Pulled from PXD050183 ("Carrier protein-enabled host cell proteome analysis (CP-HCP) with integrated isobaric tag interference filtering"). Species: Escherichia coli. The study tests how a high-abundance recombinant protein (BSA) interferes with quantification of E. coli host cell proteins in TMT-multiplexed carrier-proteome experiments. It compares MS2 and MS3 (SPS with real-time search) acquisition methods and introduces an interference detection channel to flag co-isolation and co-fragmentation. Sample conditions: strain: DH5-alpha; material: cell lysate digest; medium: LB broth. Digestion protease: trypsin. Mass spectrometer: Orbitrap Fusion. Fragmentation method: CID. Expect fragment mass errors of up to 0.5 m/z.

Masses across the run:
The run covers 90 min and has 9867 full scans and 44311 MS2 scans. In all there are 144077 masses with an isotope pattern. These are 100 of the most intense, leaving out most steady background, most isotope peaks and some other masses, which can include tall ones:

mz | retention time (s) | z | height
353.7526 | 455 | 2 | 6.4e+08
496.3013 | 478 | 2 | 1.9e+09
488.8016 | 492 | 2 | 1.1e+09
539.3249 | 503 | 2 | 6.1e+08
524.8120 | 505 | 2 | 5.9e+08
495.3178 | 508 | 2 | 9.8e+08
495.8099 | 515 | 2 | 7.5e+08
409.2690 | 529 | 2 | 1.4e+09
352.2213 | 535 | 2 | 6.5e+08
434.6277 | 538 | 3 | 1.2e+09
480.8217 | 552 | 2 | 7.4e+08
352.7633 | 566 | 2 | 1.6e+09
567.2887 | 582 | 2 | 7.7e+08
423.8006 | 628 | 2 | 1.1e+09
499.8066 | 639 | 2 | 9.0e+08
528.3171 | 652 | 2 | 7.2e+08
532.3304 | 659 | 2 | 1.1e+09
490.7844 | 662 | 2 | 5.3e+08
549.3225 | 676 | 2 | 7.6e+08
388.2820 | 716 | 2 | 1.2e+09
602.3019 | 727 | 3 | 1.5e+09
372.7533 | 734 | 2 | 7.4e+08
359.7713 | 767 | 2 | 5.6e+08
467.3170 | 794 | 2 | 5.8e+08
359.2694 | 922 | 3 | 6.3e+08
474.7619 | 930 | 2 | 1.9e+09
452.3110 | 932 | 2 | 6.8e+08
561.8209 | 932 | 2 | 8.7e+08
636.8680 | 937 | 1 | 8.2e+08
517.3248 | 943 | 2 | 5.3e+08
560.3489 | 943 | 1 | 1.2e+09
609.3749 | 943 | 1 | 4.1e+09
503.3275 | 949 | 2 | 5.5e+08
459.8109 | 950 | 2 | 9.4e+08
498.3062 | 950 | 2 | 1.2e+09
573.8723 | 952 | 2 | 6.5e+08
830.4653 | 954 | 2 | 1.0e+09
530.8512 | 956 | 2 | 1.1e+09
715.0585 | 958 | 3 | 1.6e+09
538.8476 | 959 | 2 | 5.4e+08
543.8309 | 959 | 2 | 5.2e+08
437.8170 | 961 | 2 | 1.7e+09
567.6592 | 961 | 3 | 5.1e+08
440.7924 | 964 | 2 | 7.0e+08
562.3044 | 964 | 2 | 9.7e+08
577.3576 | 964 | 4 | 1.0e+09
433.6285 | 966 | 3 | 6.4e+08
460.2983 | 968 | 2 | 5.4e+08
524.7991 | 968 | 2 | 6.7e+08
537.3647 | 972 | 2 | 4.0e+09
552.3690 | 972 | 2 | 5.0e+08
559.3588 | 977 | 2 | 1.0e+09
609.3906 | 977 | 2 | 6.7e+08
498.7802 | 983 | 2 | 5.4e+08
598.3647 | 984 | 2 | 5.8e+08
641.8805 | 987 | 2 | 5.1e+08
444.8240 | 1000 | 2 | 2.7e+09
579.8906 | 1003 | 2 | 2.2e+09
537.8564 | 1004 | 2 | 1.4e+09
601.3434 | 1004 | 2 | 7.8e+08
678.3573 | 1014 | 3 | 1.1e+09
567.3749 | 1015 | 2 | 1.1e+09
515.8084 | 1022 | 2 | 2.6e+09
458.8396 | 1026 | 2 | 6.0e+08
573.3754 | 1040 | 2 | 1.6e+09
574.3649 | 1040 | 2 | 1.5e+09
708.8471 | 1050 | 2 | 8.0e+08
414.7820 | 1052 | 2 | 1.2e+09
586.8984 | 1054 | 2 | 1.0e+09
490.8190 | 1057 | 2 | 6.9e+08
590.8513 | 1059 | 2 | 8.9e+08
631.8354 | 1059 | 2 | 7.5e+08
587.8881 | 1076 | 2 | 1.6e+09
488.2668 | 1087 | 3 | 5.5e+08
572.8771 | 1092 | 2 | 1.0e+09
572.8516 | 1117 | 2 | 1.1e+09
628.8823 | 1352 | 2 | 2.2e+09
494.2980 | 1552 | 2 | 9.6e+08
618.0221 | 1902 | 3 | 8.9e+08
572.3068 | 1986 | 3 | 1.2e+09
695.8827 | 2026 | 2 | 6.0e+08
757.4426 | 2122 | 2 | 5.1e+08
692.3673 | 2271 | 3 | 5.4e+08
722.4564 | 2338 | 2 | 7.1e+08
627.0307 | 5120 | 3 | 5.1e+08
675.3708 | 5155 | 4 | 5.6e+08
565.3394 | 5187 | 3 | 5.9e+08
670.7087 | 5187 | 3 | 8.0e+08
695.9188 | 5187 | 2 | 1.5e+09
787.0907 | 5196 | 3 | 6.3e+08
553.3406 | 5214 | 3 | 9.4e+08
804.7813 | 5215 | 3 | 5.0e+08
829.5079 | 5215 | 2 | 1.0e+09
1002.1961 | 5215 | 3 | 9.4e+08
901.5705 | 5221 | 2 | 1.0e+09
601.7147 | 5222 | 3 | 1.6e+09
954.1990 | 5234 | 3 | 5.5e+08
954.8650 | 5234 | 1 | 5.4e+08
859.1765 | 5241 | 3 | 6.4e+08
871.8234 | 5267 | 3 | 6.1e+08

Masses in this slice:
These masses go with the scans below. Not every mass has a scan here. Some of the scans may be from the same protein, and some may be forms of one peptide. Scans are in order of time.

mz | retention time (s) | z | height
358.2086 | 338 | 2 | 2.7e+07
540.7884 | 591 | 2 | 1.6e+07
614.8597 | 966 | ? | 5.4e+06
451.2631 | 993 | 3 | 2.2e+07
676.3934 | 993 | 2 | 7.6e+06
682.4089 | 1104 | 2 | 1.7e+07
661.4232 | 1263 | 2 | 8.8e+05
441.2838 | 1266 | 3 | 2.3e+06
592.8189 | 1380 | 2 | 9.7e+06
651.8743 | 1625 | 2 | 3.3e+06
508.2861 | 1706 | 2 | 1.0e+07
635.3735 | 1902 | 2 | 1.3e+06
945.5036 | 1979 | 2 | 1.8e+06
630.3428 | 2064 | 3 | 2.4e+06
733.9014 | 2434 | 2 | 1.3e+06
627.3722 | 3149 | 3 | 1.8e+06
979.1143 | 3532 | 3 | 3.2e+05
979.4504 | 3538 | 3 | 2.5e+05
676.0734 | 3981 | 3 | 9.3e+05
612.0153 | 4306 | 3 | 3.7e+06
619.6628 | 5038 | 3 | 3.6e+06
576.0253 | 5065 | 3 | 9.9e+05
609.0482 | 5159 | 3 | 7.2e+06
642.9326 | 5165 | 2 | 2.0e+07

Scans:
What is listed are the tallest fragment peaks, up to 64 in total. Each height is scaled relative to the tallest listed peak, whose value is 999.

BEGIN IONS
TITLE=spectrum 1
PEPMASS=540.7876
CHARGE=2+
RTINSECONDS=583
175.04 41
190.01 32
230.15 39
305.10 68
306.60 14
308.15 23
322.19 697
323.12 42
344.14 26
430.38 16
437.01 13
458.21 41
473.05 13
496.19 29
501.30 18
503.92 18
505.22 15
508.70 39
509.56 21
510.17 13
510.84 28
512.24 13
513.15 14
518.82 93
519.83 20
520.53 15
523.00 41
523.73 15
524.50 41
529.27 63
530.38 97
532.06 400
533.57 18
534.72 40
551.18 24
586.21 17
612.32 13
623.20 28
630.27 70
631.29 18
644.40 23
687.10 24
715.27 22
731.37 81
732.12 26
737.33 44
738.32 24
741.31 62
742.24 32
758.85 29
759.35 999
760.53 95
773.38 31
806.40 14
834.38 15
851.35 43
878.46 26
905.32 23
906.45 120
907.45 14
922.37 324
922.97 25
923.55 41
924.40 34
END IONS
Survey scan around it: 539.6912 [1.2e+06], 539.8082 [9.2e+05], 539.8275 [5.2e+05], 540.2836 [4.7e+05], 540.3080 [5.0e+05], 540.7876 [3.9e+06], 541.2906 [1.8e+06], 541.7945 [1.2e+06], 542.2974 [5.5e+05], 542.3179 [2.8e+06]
Best candidate: [TMT6plex]-NNATEFR (prob. 98%)
Assigned peaks:
y1 175.04
y2-NH3 305.10
y2 322.19
b1 344.14
b2 458.21
b3 529.27
precursor-H2O²⁺ 532.06
y5 623.20
b4 630.27
b4 iso1 631.29
a5 731.37
y6 737.33
y6 iso1 738.32
b5-H2O 741.31
b5 759.35
b5 iso1 760.53
a6 878.46
b6 906.45
b6 iso1 907.45

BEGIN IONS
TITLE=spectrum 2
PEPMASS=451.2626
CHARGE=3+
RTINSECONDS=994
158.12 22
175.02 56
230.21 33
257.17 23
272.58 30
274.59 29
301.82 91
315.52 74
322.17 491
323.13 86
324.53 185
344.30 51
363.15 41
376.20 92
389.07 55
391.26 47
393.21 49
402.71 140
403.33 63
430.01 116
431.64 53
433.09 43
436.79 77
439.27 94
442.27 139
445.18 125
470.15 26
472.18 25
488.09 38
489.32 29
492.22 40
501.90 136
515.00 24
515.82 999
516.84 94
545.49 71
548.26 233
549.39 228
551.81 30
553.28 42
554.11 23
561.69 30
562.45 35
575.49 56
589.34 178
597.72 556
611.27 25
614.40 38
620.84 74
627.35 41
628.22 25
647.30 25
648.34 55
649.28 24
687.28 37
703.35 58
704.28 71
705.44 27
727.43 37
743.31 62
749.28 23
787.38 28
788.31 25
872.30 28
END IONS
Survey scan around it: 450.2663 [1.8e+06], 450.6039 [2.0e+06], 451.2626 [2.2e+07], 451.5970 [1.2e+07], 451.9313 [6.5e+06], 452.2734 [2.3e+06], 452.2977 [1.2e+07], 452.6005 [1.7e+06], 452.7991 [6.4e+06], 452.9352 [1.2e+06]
Best candidate: [TMT6plex]-YVGVRPEFR (prob. 99%)
Assigned peaks:
y1 175.02
y4²⁺ 274.59
y2 322.17
b4²⁺ 324.53
b5²⁺ or y6²⁺ 402.71
b6-H2O²⁺ 442.27
b2 492.22
b7²⁺ 515.82
y4 548.26
b8²⁺ 589.34
b4 648.34
b4 iso1 649.28
y5 704.28
y5 iso1 705.44

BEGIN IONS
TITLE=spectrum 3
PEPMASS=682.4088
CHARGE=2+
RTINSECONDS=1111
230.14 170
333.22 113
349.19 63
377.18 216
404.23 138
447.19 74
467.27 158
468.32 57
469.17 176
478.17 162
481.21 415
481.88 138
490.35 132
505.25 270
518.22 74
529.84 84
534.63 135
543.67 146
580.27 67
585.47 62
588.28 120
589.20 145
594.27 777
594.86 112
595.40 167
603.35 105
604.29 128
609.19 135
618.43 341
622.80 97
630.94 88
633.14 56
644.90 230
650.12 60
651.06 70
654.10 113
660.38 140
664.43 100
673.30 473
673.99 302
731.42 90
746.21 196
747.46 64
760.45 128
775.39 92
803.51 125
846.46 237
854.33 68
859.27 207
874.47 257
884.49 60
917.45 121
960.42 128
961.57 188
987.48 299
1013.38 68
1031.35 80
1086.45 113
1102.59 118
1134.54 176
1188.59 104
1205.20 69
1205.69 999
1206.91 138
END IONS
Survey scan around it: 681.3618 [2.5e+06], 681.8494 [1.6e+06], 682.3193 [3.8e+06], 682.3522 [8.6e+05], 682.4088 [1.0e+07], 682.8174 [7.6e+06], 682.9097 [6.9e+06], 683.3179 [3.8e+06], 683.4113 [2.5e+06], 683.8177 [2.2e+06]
Best candidate: [TMT6plex]-M[Oxidation]LQLQEK[TMT6plex] (prob. 95%)
Assigned peaks:
a1 349.19
b1 377.18
b2 490.35
y2 505.25
b3 618.43
y3 633.14
precursor-H2O²⁺ 673.30
b4 731.42
y4 746.21
b5 859.27
y5 874.47
y6 987.48

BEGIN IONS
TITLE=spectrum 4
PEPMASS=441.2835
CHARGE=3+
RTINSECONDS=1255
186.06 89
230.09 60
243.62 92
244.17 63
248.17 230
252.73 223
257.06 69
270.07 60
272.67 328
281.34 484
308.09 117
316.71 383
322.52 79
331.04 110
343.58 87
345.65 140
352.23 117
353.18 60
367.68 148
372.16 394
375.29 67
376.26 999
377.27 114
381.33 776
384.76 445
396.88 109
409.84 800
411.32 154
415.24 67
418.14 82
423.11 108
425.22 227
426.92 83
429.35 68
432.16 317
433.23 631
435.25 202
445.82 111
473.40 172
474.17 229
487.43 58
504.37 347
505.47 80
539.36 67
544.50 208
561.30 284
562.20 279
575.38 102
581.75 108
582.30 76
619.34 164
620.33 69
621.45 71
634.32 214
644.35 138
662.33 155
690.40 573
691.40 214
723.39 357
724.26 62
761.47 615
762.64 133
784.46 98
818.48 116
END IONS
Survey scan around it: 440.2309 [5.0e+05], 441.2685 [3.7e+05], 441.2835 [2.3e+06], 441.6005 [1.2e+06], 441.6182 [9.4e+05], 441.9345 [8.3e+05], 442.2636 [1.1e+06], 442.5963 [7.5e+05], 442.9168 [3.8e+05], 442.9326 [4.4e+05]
Best candidate: [TMT6plex]-YLIAAGQK[TMT6plex] (prob. 99%)
Assigned peaks:
y2²⁺ 252.73
y3²⁺ 281.34
y4²⁺ 316.71
b4²⁺ 345.65
y5²⁺ 352.23
y1 376.26
y1 iso1 377.27
b5²⁺ 381.33
b6²⁺ 409.84
precursor-H2O³⁺ 435.25
y2 504.37
y2 iso1 505.47
y3 561.30
b3 619.34
b3 iso1 620.33
b4 690.40
b4 iso1 691.40
b5 761.47
b5 iso1 762.64
b6 818.48

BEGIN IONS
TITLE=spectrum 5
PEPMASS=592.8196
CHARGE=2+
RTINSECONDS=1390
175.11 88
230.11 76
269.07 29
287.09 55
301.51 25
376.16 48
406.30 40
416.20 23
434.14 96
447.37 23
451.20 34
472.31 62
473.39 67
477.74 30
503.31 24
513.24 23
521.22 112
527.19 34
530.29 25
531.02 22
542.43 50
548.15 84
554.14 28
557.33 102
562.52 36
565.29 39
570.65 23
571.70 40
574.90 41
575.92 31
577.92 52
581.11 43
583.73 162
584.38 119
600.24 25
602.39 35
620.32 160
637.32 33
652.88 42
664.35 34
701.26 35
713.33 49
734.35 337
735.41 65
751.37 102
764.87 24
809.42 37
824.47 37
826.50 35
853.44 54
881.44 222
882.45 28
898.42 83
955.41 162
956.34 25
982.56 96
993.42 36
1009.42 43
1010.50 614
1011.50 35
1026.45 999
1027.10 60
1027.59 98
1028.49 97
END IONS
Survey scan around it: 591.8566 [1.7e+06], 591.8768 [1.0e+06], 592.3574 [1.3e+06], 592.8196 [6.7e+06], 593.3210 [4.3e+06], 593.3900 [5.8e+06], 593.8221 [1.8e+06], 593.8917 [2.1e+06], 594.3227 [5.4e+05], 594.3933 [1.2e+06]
Best candidate: [TMT6plex]-GFSVNFER (prob. 99%)
Assigned peaks:
y1 175.11
y6²⁺ 376.16
a2 406.30
b2-H2O 416.20
b2 or y3-NH3 434.14
y3 451.20
b3-H2O 503.31
b3 521.22
y4-NH3 548.15
y4 565.29
precursor-H2O²⁺ 583.73
b4-H2O 602.39
b4 620.32
y5 664.35
b5 734.35
b5 iso1 735.41
y6 751.37
a6 853.44
b6 881.44
b6 iso1 882.45
y7 898.42
a7 982.56
b7-NH3 993.42
b7 1010.50
b7 iso1 1011.50

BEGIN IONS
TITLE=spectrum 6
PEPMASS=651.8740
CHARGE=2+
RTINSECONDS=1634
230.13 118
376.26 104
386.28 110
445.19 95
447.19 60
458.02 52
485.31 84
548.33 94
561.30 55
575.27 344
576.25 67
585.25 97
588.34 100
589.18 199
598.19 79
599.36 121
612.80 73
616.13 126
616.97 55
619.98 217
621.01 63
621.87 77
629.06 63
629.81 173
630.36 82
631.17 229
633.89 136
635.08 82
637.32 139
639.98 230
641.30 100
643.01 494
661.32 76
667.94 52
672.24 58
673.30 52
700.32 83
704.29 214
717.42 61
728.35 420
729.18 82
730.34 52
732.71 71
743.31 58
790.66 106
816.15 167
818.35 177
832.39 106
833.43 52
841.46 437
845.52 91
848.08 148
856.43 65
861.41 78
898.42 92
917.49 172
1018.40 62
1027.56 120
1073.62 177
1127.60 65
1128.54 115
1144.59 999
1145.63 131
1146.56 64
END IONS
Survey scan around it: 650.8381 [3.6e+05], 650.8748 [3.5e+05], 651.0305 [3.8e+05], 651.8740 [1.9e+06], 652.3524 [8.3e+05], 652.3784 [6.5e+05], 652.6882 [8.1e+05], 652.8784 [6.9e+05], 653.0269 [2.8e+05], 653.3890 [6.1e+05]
Best candidate: [TMT6plex]-GVVNEIWTR (prob. 99%)
Assigned peaks:
b2 386.28
y3-NH3 445.19
b3 485.31
y4 575.27
y4 iso1 576.25
b4 599.36
precursor-H2O²⁺ 643.01
y5 704.29
b5 728.35
b5 iso1 729.18
y6 818.35
b6 841.46
y7 917.49
b7 1027.56
b8 1128.54

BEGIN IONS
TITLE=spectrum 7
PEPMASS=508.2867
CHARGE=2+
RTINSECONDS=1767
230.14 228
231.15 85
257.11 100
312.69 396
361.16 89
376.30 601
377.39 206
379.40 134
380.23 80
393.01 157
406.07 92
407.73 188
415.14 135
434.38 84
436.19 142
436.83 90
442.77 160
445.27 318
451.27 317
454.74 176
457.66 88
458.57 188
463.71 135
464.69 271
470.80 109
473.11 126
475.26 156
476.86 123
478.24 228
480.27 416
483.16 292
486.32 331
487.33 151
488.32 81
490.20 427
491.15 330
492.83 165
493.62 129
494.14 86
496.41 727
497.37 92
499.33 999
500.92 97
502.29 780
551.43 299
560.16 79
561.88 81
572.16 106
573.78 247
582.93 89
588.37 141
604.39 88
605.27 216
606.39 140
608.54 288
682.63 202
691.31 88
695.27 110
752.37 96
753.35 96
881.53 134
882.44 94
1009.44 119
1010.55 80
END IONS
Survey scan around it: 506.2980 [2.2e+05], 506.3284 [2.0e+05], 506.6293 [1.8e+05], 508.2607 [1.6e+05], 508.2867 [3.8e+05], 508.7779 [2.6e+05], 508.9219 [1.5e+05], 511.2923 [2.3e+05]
Best candidate: unidentified

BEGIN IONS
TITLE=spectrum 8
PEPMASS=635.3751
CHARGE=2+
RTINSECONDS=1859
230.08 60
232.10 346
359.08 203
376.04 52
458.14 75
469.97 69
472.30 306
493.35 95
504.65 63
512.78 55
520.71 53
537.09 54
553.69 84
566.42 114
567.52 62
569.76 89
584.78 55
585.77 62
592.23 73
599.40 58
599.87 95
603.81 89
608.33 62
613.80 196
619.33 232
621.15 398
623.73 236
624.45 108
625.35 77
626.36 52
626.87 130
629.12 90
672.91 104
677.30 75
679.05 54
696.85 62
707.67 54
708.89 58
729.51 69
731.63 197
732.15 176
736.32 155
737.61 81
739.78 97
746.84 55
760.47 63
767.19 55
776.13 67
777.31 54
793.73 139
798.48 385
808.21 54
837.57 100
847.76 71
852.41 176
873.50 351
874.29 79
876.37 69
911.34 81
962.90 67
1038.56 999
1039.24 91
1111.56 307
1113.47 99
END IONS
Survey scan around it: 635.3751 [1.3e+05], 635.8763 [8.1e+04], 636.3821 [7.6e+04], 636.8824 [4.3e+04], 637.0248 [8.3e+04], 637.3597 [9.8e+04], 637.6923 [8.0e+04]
Best candidate: [TMT6plex]-ELPGLIADGR (prob. 99%)
Assigned peaks:
y2 232.10
b1 359.08
b2 472.30
b4-H2O 608.33
y8 798.48
b6 852.41
y9 911.34
b8 1038.56

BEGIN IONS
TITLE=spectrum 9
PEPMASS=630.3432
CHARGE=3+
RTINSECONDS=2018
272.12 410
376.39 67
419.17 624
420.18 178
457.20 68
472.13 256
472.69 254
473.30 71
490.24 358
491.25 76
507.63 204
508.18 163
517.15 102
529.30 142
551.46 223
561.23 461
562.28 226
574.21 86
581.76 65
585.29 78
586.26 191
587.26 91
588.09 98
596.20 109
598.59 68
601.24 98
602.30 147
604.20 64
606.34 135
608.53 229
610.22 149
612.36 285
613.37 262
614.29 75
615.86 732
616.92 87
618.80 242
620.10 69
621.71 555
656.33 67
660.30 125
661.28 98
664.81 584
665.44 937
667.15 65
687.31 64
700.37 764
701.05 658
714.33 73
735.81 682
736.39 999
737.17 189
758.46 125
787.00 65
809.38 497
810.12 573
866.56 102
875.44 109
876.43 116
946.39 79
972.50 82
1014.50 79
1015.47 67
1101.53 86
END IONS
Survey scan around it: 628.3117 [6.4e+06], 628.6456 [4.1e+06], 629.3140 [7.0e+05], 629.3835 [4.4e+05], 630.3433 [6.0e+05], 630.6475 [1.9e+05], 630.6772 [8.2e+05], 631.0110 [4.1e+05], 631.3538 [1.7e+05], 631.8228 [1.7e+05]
Best candidate: [TMT6plex]-TQEVANAASQVAAFPR (prob. 90%)
Assigned peaks:
y2 272.12
y3 419.17
y3 iso1 420.18
y4-H2O or b7²⁺ 472.13
y4 490.24
y4 iso1 491.25
b8²⁺ 507.63
b9²⁺ 551.46
y5 561.23
y5 iso1 562.28
b3 588.09
y12²⁺ 602.30
b10-H2O²⁺ 606.34
y6 660.30
b11²⁺ 664.81
b4 687.31
b12²⁺ 700.37
b13²⁺ 736.39
b5 758.46
b14²⁺ 809.38
y8 875.44
y9 946.39
b8 1014.50
b9 1101.53

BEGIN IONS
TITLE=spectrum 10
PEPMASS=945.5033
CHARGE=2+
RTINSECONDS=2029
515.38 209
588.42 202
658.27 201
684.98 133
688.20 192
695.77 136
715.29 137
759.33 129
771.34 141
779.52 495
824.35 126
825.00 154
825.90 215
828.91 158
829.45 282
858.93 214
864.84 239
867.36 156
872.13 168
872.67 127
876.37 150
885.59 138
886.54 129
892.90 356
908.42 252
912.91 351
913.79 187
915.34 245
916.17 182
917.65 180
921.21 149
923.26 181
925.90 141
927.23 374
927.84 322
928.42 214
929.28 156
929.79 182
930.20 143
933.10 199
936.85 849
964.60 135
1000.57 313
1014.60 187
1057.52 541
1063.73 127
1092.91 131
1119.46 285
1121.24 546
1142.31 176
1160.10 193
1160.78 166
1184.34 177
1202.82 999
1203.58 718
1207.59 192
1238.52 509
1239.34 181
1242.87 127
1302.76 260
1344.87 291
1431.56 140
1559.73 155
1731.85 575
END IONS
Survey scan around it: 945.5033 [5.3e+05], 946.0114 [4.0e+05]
Best candidate: [TMT6plex]-TQEVANAASQ[Deamidated]VAAFPR (prob. 30%)
Assigned peaks:
b3 588.42
b6 872.67
y8 876.37
precursor-H2O²⁺ 936.85
b8 1014.60
y13 1302.76
y14 1431.56
y15 1559.73

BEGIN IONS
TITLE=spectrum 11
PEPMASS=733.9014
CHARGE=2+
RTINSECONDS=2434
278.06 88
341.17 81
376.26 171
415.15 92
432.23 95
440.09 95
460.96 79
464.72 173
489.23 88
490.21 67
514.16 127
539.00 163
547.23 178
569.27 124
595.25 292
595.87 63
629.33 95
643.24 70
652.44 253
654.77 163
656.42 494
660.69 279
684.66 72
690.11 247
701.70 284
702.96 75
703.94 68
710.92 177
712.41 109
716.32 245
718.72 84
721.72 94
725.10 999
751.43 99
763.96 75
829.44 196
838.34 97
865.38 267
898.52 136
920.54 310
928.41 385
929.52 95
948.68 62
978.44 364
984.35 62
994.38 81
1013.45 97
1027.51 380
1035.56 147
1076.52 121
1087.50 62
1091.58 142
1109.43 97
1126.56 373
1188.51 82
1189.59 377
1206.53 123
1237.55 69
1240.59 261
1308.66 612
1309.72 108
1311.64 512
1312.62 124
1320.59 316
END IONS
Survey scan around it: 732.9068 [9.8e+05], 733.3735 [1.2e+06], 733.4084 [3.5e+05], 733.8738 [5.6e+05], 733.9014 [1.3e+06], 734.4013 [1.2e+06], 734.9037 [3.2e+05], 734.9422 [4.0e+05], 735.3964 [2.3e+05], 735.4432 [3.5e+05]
Best candidate: [TMT6plex]-QGPMWVVVNAH (prob. 99%)
Assigned peaks:
y3 341.17
b2 415.15
y4 440.09
b4 643.24
precursor-H2O²⁺ 725.10
b5 829.44
b6 928.41
b6 iso1 929.52
b7 1027.51
y10 1109.43
b8 1126.56
b9 1240.59
b10 1311.64
b10 iso1 1312.62

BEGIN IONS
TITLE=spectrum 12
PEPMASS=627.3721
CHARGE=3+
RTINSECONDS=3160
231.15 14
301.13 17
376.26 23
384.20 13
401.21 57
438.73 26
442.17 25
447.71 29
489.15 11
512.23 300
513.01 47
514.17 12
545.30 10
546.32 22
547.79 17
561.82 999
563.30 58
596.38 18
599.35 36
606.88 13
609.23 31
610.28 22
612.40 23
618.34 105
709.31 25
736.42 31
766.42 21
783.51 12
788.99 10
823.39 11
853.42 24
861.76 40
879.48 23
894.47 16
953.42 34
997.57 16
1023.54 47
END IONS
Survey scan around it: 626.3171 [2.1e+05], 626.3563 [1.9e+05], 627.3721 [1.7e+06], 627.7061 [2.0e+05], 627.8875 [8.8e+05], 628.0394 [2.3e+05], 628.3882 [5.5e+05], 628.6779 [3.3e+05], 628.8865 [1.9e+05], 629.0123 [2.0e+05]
Best candidate: [TMT6plex]-GQLAIAVDNIVRPER (prob. 90%)
Assigned peaks:
y3 401.21
b4 599.35
b6-NH3 766.42
b14²⁺ 853.42
b8 997.57

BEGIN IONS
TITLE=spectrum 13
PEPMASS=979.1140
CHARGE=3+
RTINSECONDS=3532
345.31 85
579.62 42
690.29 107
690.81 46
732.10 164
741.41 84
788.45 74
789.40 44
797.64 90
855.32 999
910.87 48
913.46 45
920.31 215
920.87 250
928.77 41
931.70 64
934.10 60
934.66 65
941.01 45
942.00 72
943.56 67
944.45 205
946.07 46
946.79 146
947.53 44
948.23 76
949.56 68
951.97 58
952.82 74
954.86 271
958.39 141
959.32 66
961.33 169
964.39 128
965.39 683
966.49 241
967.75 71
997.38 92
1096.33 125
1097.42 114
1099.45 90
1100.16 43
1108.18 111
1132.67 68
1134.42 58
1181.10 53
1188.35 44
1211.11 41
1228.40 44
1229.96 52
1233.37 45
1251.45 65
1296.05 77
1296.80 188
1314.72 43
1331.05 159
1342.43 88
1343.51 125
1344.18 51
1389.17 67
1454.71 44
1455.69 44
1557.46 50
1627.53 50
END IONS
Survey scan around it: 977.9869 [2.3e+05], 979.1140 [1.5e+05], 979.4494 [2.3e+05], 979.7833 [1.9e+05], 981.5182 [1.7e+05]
Best candidate: [TMT6plex]-DPHGNIEC[Carbamidomethyl]VQTLDMMPENFSDTR (prob. 99%)
Assigned peaks:
b1 345.31
b10²⁺ 690.29
b12-H2O²⁺ 788.45
b12²⁺ 797.64
b13²⁺ 855.32
b14²⁺ 920.87
a7 or y16-NH3²⁺ 964.39
y8 965.39
y8 iso1 966.49
y9 1096.33
b17²⁺ 1099.45
b8-H2O 1134.42
b9 1251.45
y22²⁺ 1296.05
b21²⁺ 1331.05
y11 1342.43

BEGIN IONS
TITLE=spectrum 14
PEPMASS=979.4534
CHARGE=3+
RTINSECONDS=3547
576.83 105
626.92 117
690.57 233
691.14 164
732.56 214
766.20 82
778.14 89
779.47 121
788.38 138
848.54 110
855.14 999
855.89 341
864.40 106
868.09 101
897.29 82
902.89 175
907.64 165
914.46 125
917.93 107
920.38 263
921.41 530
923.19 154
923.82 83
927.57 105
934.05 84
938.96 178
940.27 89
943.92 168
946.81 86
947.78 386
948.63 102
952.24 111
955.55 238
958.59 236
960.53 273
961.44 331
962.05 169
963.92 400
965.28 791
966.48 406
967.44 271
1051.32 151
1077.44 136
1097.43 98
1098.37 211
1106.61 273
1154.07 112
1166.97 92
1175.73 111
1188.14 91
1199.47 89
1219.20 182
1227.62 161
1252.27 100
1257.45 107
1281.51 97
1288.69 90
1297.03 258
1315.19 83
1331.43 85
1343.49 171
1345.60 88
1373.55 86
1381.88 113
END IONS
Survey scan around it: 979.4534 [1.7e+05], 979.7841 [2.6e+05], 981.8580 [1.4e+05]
Best candidate: [TMT6plex]-DPHGNIEC[Carbamidomethyl]VQTLDMMPENFSDTR as its M+1 isotope (prob. 20%); else [TMT6plex]-DPHGNIEC[Carbamidomethyl]VQTLDMMPEN[Deamidated]FSDTR (prob. 10%); else [TMT6plex]-DPHGN[Deamidated]IEC[Carbamidomethyl]VQTLDMMPENFSDTR (prob. 5%)
Assigned peaks, assuming the first:
b8²⁺ 576.83
b10²⁺ 690.57
b13²⁺ 855.14
b14²⁺ 920.38
y8 965.28
y10 1227.62

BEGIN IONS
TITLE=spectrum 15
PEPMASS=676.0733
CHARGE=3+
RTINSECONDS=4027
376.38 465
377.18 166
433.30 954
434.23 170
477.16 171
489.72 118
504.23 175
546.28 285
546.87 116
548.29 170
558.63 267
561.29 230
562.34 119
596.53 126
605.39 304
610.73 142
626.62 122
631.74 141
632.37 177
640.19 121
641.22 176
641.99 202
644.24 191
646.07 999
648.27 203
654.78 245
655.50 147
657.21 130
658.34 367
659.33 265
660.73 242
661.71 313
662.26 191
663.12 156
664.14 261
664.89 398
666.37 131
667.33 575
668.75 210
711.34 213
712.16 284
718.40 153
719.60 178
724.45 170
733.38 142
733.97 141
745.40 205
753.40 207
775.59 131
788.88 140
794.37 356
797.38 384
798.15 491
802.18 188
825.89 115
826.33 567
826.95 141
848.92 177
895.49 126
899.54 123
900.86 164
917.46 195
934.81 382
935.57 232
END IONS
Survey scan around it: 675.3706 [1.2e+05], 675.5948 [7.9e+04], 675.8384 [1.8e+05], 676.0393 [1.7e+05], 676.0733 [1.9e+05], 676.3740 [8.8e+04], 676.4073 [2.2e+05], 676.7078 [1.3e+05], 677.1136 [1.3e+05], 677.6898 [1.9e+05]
Best candidate: [TMT6plex]-TAIAPVITIDGPSGAGK[TMT6plex] (prob. 99%)
Assigned peaks:
y1 376.38
y1 iso1 377.18
y2 433.30
y2 iso1 434.23
y3 504.23
y4 561.29
y5 648.27
b13²⁺ 733.38
y6 745.40
b15²⁺ 797.38
b16²⁺ 826.33
b7 895.49
y8 917.46

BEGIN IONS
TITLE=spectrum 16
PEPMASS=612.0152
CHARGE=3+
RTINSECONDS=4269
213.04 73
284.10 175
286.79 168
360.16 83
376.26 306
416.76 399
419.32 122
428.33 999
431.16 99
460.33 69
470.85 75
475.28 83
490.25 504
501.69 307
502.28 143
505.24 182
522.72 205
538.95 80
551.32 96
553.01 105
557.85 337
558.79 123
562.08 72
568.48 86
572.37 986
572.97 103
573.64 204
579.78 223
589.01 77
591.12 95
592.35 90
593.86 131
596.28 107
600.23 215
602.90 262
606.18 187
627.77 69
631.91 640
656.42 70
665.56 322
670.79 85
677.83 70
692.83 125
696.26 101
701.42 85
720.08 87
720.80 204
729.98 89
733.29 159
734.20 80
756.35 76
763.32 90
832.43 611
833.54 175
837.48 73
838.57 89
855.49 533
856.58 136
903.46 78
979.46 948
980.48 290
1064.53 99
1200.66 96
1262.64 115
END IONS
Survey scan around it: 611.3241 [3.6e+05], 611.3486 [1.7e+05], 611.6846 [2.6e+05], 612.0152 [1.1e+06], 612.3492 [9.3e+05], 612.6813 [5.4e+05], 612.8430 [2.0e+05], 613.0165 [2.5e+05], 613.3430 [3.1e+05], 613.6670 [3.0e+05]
Best candidate: [TMT6plex]-DMGTVVFPDAPVK[TMT6plex] (prob. 99%)
Assigned peaks:
y3²⁺ 286.79
y1 376.26
b6²⁺ 416.76
y6-H2O²⁺ 419.32
y6²⁺ 428.33
y2 475.28
b7²⁺ 490.25
y7²⁺ 501.69
a3 505.24
b8²⁺ 538.95
y8²⁺ 551.32
y3 572.37
b9²⁺ 596.28
precursor-H2O³⁺ 606.18
b10²⁺ 631.91
b12²⁺ 729.98
b5 733.29
b5 iso1 734.20
b6 832.43
b6 iso1 833.54
y6-H2O 837.48
y6 855.49
y6 iso1 856.58
b7 979.46
b7 iso1 980.48
y9 1200.66
b10 1262.64

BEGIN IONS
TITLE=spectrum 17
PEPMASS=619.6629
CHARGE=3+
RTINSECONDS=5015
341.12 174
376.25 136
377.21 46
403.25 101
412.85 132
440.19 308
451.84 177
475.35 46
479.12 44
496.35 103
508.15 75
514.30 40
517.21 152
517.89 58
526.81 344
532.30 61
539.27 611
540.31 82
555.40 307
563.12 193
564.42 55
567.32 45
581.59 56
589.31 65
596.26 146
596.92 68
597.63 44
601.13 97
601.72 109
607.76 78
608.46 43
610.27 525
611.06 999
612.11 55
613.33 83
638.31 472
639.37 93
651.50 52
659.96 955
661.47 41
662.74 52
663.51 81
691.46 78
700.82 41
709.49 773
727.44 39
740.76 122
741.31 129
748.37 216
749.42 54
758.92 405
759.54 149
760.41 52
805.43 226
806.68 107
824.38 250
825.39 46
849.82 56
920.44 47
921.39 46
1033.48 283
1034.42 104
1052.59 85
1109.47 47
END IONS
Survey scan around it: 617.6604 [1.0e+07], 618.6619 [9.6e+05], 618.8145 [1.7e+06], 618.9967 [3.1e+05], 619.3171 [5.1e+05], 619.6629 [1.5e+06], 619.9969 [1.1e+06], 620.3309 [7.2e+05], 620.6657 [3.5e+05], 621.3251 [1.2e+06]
Compared with scan 11, this peptide measures about 390.18 Da heavier. Shared peaks include that scan's y3, y4 and y10. Shifted by that mass: scan 11's b2 to 805.43 (b6 here), b4 to 1033.48 (b8 here).
Best candidate: [TMT6plex]-YAVGQGPMWVVVNAH (prob. 99%)
Assigned peaks:
y3 341.12
b6²⁺ 403.25
y7²⁺ 412.85
y4 440.19
b7²⁺ 451.84
b8²⁺ 517.21
y9²⁺ 526.81
y5 539.27
y5 iso1 540.31
y10²⁺ 555.40
b9²⁺ 610.27
y6 638.31
y6 iso1 639.37
b10²⁺ 659.96
b11²⁺ 709.49
b5 748.37
b5 iso1 749.42
b12²⁺ 758.92
b6 805.43
y7 824.38
y7 iso1 825.39
b8 1033.48
b8 iso1 1034.42
y9 1052.59
y10 1109.47

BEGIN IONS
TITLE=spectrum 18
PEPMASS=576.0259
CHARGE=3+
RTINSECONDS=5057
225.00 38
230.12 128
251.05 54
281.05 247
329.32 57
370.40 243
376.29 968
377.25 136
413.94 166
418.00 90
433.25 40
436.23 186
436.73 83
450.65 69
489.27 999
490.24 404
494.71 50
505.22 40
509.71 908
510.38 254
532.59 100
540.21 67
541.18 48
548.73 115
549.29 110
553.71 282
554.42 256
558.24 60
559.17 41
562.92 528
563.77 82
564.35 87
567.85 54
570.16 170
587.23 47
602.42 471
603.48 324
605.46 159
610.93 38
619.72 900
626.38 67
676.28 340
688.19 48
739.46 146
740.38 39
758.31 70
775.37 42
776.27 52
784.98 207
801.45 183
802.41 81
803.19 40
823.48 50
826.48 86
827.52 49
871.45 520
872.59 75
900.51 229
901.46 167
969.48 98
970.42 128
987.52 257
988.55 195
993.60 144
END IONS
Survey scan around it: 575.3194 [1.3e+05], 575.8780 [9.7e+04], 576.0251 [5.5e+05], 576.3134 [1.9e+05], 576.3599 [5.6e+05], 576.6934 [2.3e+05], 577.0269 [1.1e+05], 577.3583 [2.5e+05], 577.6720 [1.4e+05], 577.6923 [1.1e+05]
Best candidate: [TMT6plex]-VEETLVSHLLK[TMT6plex] (prob. 99%)
Assigned peaks:
b1 329.32
y4²⁺ 370.40
y1 376.29
y1 iso1 377.25
y5²⁺ 413.94
y2 489.27
y2 iso1 490.24
b8²⁺ 562.92
b3 587.23
y3 602.42
b9²⁺ 619.72
b10²⁺ 676.28
y4 739.46
y4 iso1 740.38
b5 801.45
b5 iso1 802.41
y5 826.48
y5 iso1 827.52
b6 900.51
b6 iso1 901.46
b7-H2O 969.48
b7 987.52
b7 iso1 988.55

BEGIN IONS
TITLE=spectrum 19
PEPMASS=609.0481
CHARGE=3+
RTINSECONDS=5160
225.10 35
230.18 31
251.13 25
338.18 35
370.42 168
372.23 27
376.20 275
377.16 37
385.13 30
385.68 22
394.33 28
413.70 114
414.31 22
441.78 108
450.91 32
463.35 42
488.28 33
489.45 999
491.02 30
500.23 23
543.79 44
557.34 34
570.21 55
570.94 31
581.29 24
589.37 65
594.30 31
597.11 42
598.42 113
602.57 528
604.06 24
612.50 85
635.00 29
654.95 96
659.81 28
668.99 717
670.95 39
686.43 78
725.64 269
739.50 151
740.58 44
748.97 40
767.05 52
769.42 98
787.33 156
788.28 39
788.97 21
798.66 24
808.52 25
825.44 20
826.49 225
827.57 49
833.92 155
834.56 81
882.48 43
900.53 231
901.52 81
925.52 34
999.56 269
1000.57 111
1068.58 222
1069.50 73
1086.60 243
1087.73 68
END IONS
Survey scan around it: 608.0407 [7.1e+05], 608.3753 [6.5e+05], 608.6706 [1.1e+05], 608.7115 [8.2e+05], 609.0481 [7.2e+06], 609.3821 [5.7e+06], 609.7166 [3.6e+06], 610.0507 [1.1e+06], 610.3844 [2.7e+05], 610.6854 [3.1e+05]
Against scan 18, this peptide measures about 99.07 Da heavier. Recurring here: that scan's y1, y2, y3, y4, y4²⁺, y5 and y5²⁺. Moved by the same mass, divided by the ion's charge: that scan's b3 to 686.43 (b4 here), b5 to 900.53 (b6 here), b6 to 999.56 (b7 here), b7 to 1086.60 (b8 here), b8²⁺ to 612.50 (b9²⁺ here).
Best candidate: [TMT6plex]-VVEETLVSHLLK[TMT6plex] (prob. 99%)
Assigned peaks:
y4²⁺ 370.42
y1 376.20
y1 iso1 377.16
y5²⁺ 413.70
b6-H2O²⁺ 441.78
b6²⁺ 450.91
y6²⁺ 463.35
y2 489.45
b8²⁺ 543.79
b3 557.34
y3 602.57
b9²⁺ 612.50
y9²⁺ 635.00
b10²⁺ 668.99
b4 686.43
b11²⁺ 725.64
y4 739.50
y4 iso1 740.58
y11²⁺ 748.97
b5-H2O 769.42
b5 787.33
b5 iso1 788.28
y5-H2O 808.52
y5 826.49
y5 iso1 827.57
b6-H2O 882.48
b6 900.53
b6 iso1 901.52
y6 925.52
b7 999.56
b7 iso1 1000.57
b8-H2O 1068.58
b8-H2O iso1 1069.50
b8 1086.60
b8 iso1 1087.73

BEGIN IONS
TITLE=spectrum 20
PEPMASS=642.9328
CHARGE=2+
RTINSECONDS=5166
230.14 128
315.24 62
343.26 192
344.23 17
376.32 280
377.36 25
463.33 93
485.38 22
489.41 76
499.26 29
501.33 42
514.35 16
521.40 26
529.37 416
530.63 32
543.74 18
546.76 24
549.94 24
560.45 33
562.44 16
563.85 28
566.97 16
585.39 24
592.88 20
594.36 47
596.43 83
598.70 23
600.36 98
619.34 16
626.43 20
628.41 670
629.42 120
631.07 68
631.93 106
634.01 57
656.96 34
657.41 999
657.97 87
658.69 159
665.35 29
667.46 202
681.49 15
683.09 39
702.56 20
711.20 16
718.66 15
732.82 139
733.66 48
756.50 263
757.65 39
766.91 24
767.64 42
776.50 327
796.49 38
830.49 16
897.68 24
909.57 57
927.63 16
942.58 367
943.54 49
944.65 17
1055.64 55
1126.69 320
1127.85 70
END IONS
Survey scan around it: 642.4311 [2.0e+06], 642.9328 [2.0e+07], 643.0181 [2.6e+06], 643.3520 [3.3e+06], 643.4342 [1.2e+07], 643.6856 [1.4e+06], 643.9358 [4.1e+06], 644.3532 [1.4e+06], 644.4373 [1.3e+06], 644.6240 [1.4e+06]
Best candidate: [TMT6plex]-LWVPALK[TMT6plex] (prob. 99%)
Assigned peaks:
a1 315.24
b1 343.26
y1 376.32
y1 iso1 377.36
y2 489.41
a2 501.33
b2 529.37
y3 560.45
a3 600.36
b3 628.41
b3 iso1 629.42
precursor-H2O²⁺ 634.01
y4 657.41
y5 756.50
y5 iso1 757.65
b5 796.49
b6 909.57
y6 942.58
y6 iso1 943.54

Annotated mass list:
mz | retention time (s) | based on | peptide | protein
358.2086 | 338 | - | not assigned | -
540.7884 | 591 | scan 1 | [TMT6plex]-NNATEFR | glpB
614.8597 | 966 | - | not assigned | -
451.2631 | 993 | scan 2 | [TMT6plex]-YVGVRPEFR | pgl
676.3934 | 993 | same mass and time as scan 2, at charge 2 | [TMT6plex]-YVGVRPEFR | pgl
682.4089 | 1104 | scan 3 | [TMT6plex]-M[Oxidation]LQLQEK[TMT6plex] | cmk
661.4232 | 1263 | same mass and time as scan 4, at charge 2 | [TMT6plex]-YLIAAGQK[TMT6plex] | pgl
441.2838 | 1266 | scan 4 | [TMT6plex]-YLIAAGQK[TMT6plex] | pgl
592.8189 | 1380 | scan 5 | [TMT6plex]-GFSVNFER | cmk
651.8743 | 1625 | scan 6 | [TMT6plex]-GVVNEIWTR | glpB
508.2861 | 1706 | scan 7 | not assigned | -
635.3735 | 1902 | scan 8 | [TMT6plex]-ELPGLIADGR | cmk
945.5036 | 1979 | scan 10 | [TMT6plex]-TQEVANAASQ[Deamidated]VAAFPR (only a guess) | cmk, if the peptide is right
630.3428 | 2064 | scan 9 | [TMT6plex]-TQEVANAASQVAAFPR | cmk
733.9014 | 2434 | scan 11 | [TMT6plex]-QGPMWVVVNAH | pgl
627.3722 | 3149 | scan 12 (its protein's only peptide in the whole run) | [TMT6plex]-GQLAIAVDNIVRPER | punR (rests on one peptide)
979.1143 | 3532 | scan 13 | [TMT6plex]-DPHGNIEC[Carbamidomethyl]VQTLDMMPENFSDTR | pgl
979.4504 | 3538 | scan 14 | [TMT6plex]-DPHGNIEC[Carbamidomethyl]VQTLDMMPENFSDTR as its M+1 isotope (only a guess) | pgl, if the peptide is right
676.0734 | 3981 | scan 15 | [TMT6plex]-TAIAPVITIDGPSGAGK[TMT6plex] | cmk
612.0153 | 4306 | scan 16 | [TMT6plex]-DMGTVVFPDAPVK[TMT6plex] | cmk
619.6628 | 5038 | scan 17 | [TMT6plex]-YAVGQGPMWVVVNAH | pgl
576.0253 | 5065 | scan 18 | [TMT6plex]-VEETLVSHLLK[TMT6plex] | queF
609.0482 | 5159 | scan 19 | [TMT6plex]-VVEETLVSHLLK[TMT6plex] | queF
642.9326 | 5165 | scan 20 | [TMT6plex]-LWVPALK[TMT6plex] | pgl

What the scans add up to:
- Scans 1 and 6: 2 peptides of Anaerobic glycerol-3-phosphate dehydrogenase subunit B (glpB, Q8XE13). These scans cover residues 181-187 and 287-295 of its 419 residues.
- Scans 2, 4, 11, 13, 17 and 20: 6 peptides of 6-phosphogluconolactonase (pgl, P52697). These scans cover residues 51-59, 141-147, 207-229, 288-295 and 317-331 of its 331 residues. Scan 14 may belong here too.
- Scans 3, 5, 8, 9, 15 and 16: 6 peptides of Cytidylate kinase (cmk, P0A6I2). These scans cover residues 2-18, 93-108, 122-144 and 159-173 of its 227 residues. Scan 10 may belong here too.
- Scans 18 and 19: 2 peptides of NADPH-dependent 7-cyano-7-deazaguanine reductase (queF, Q8X6S9). These scans cover residues 176-187 of its 282 residues.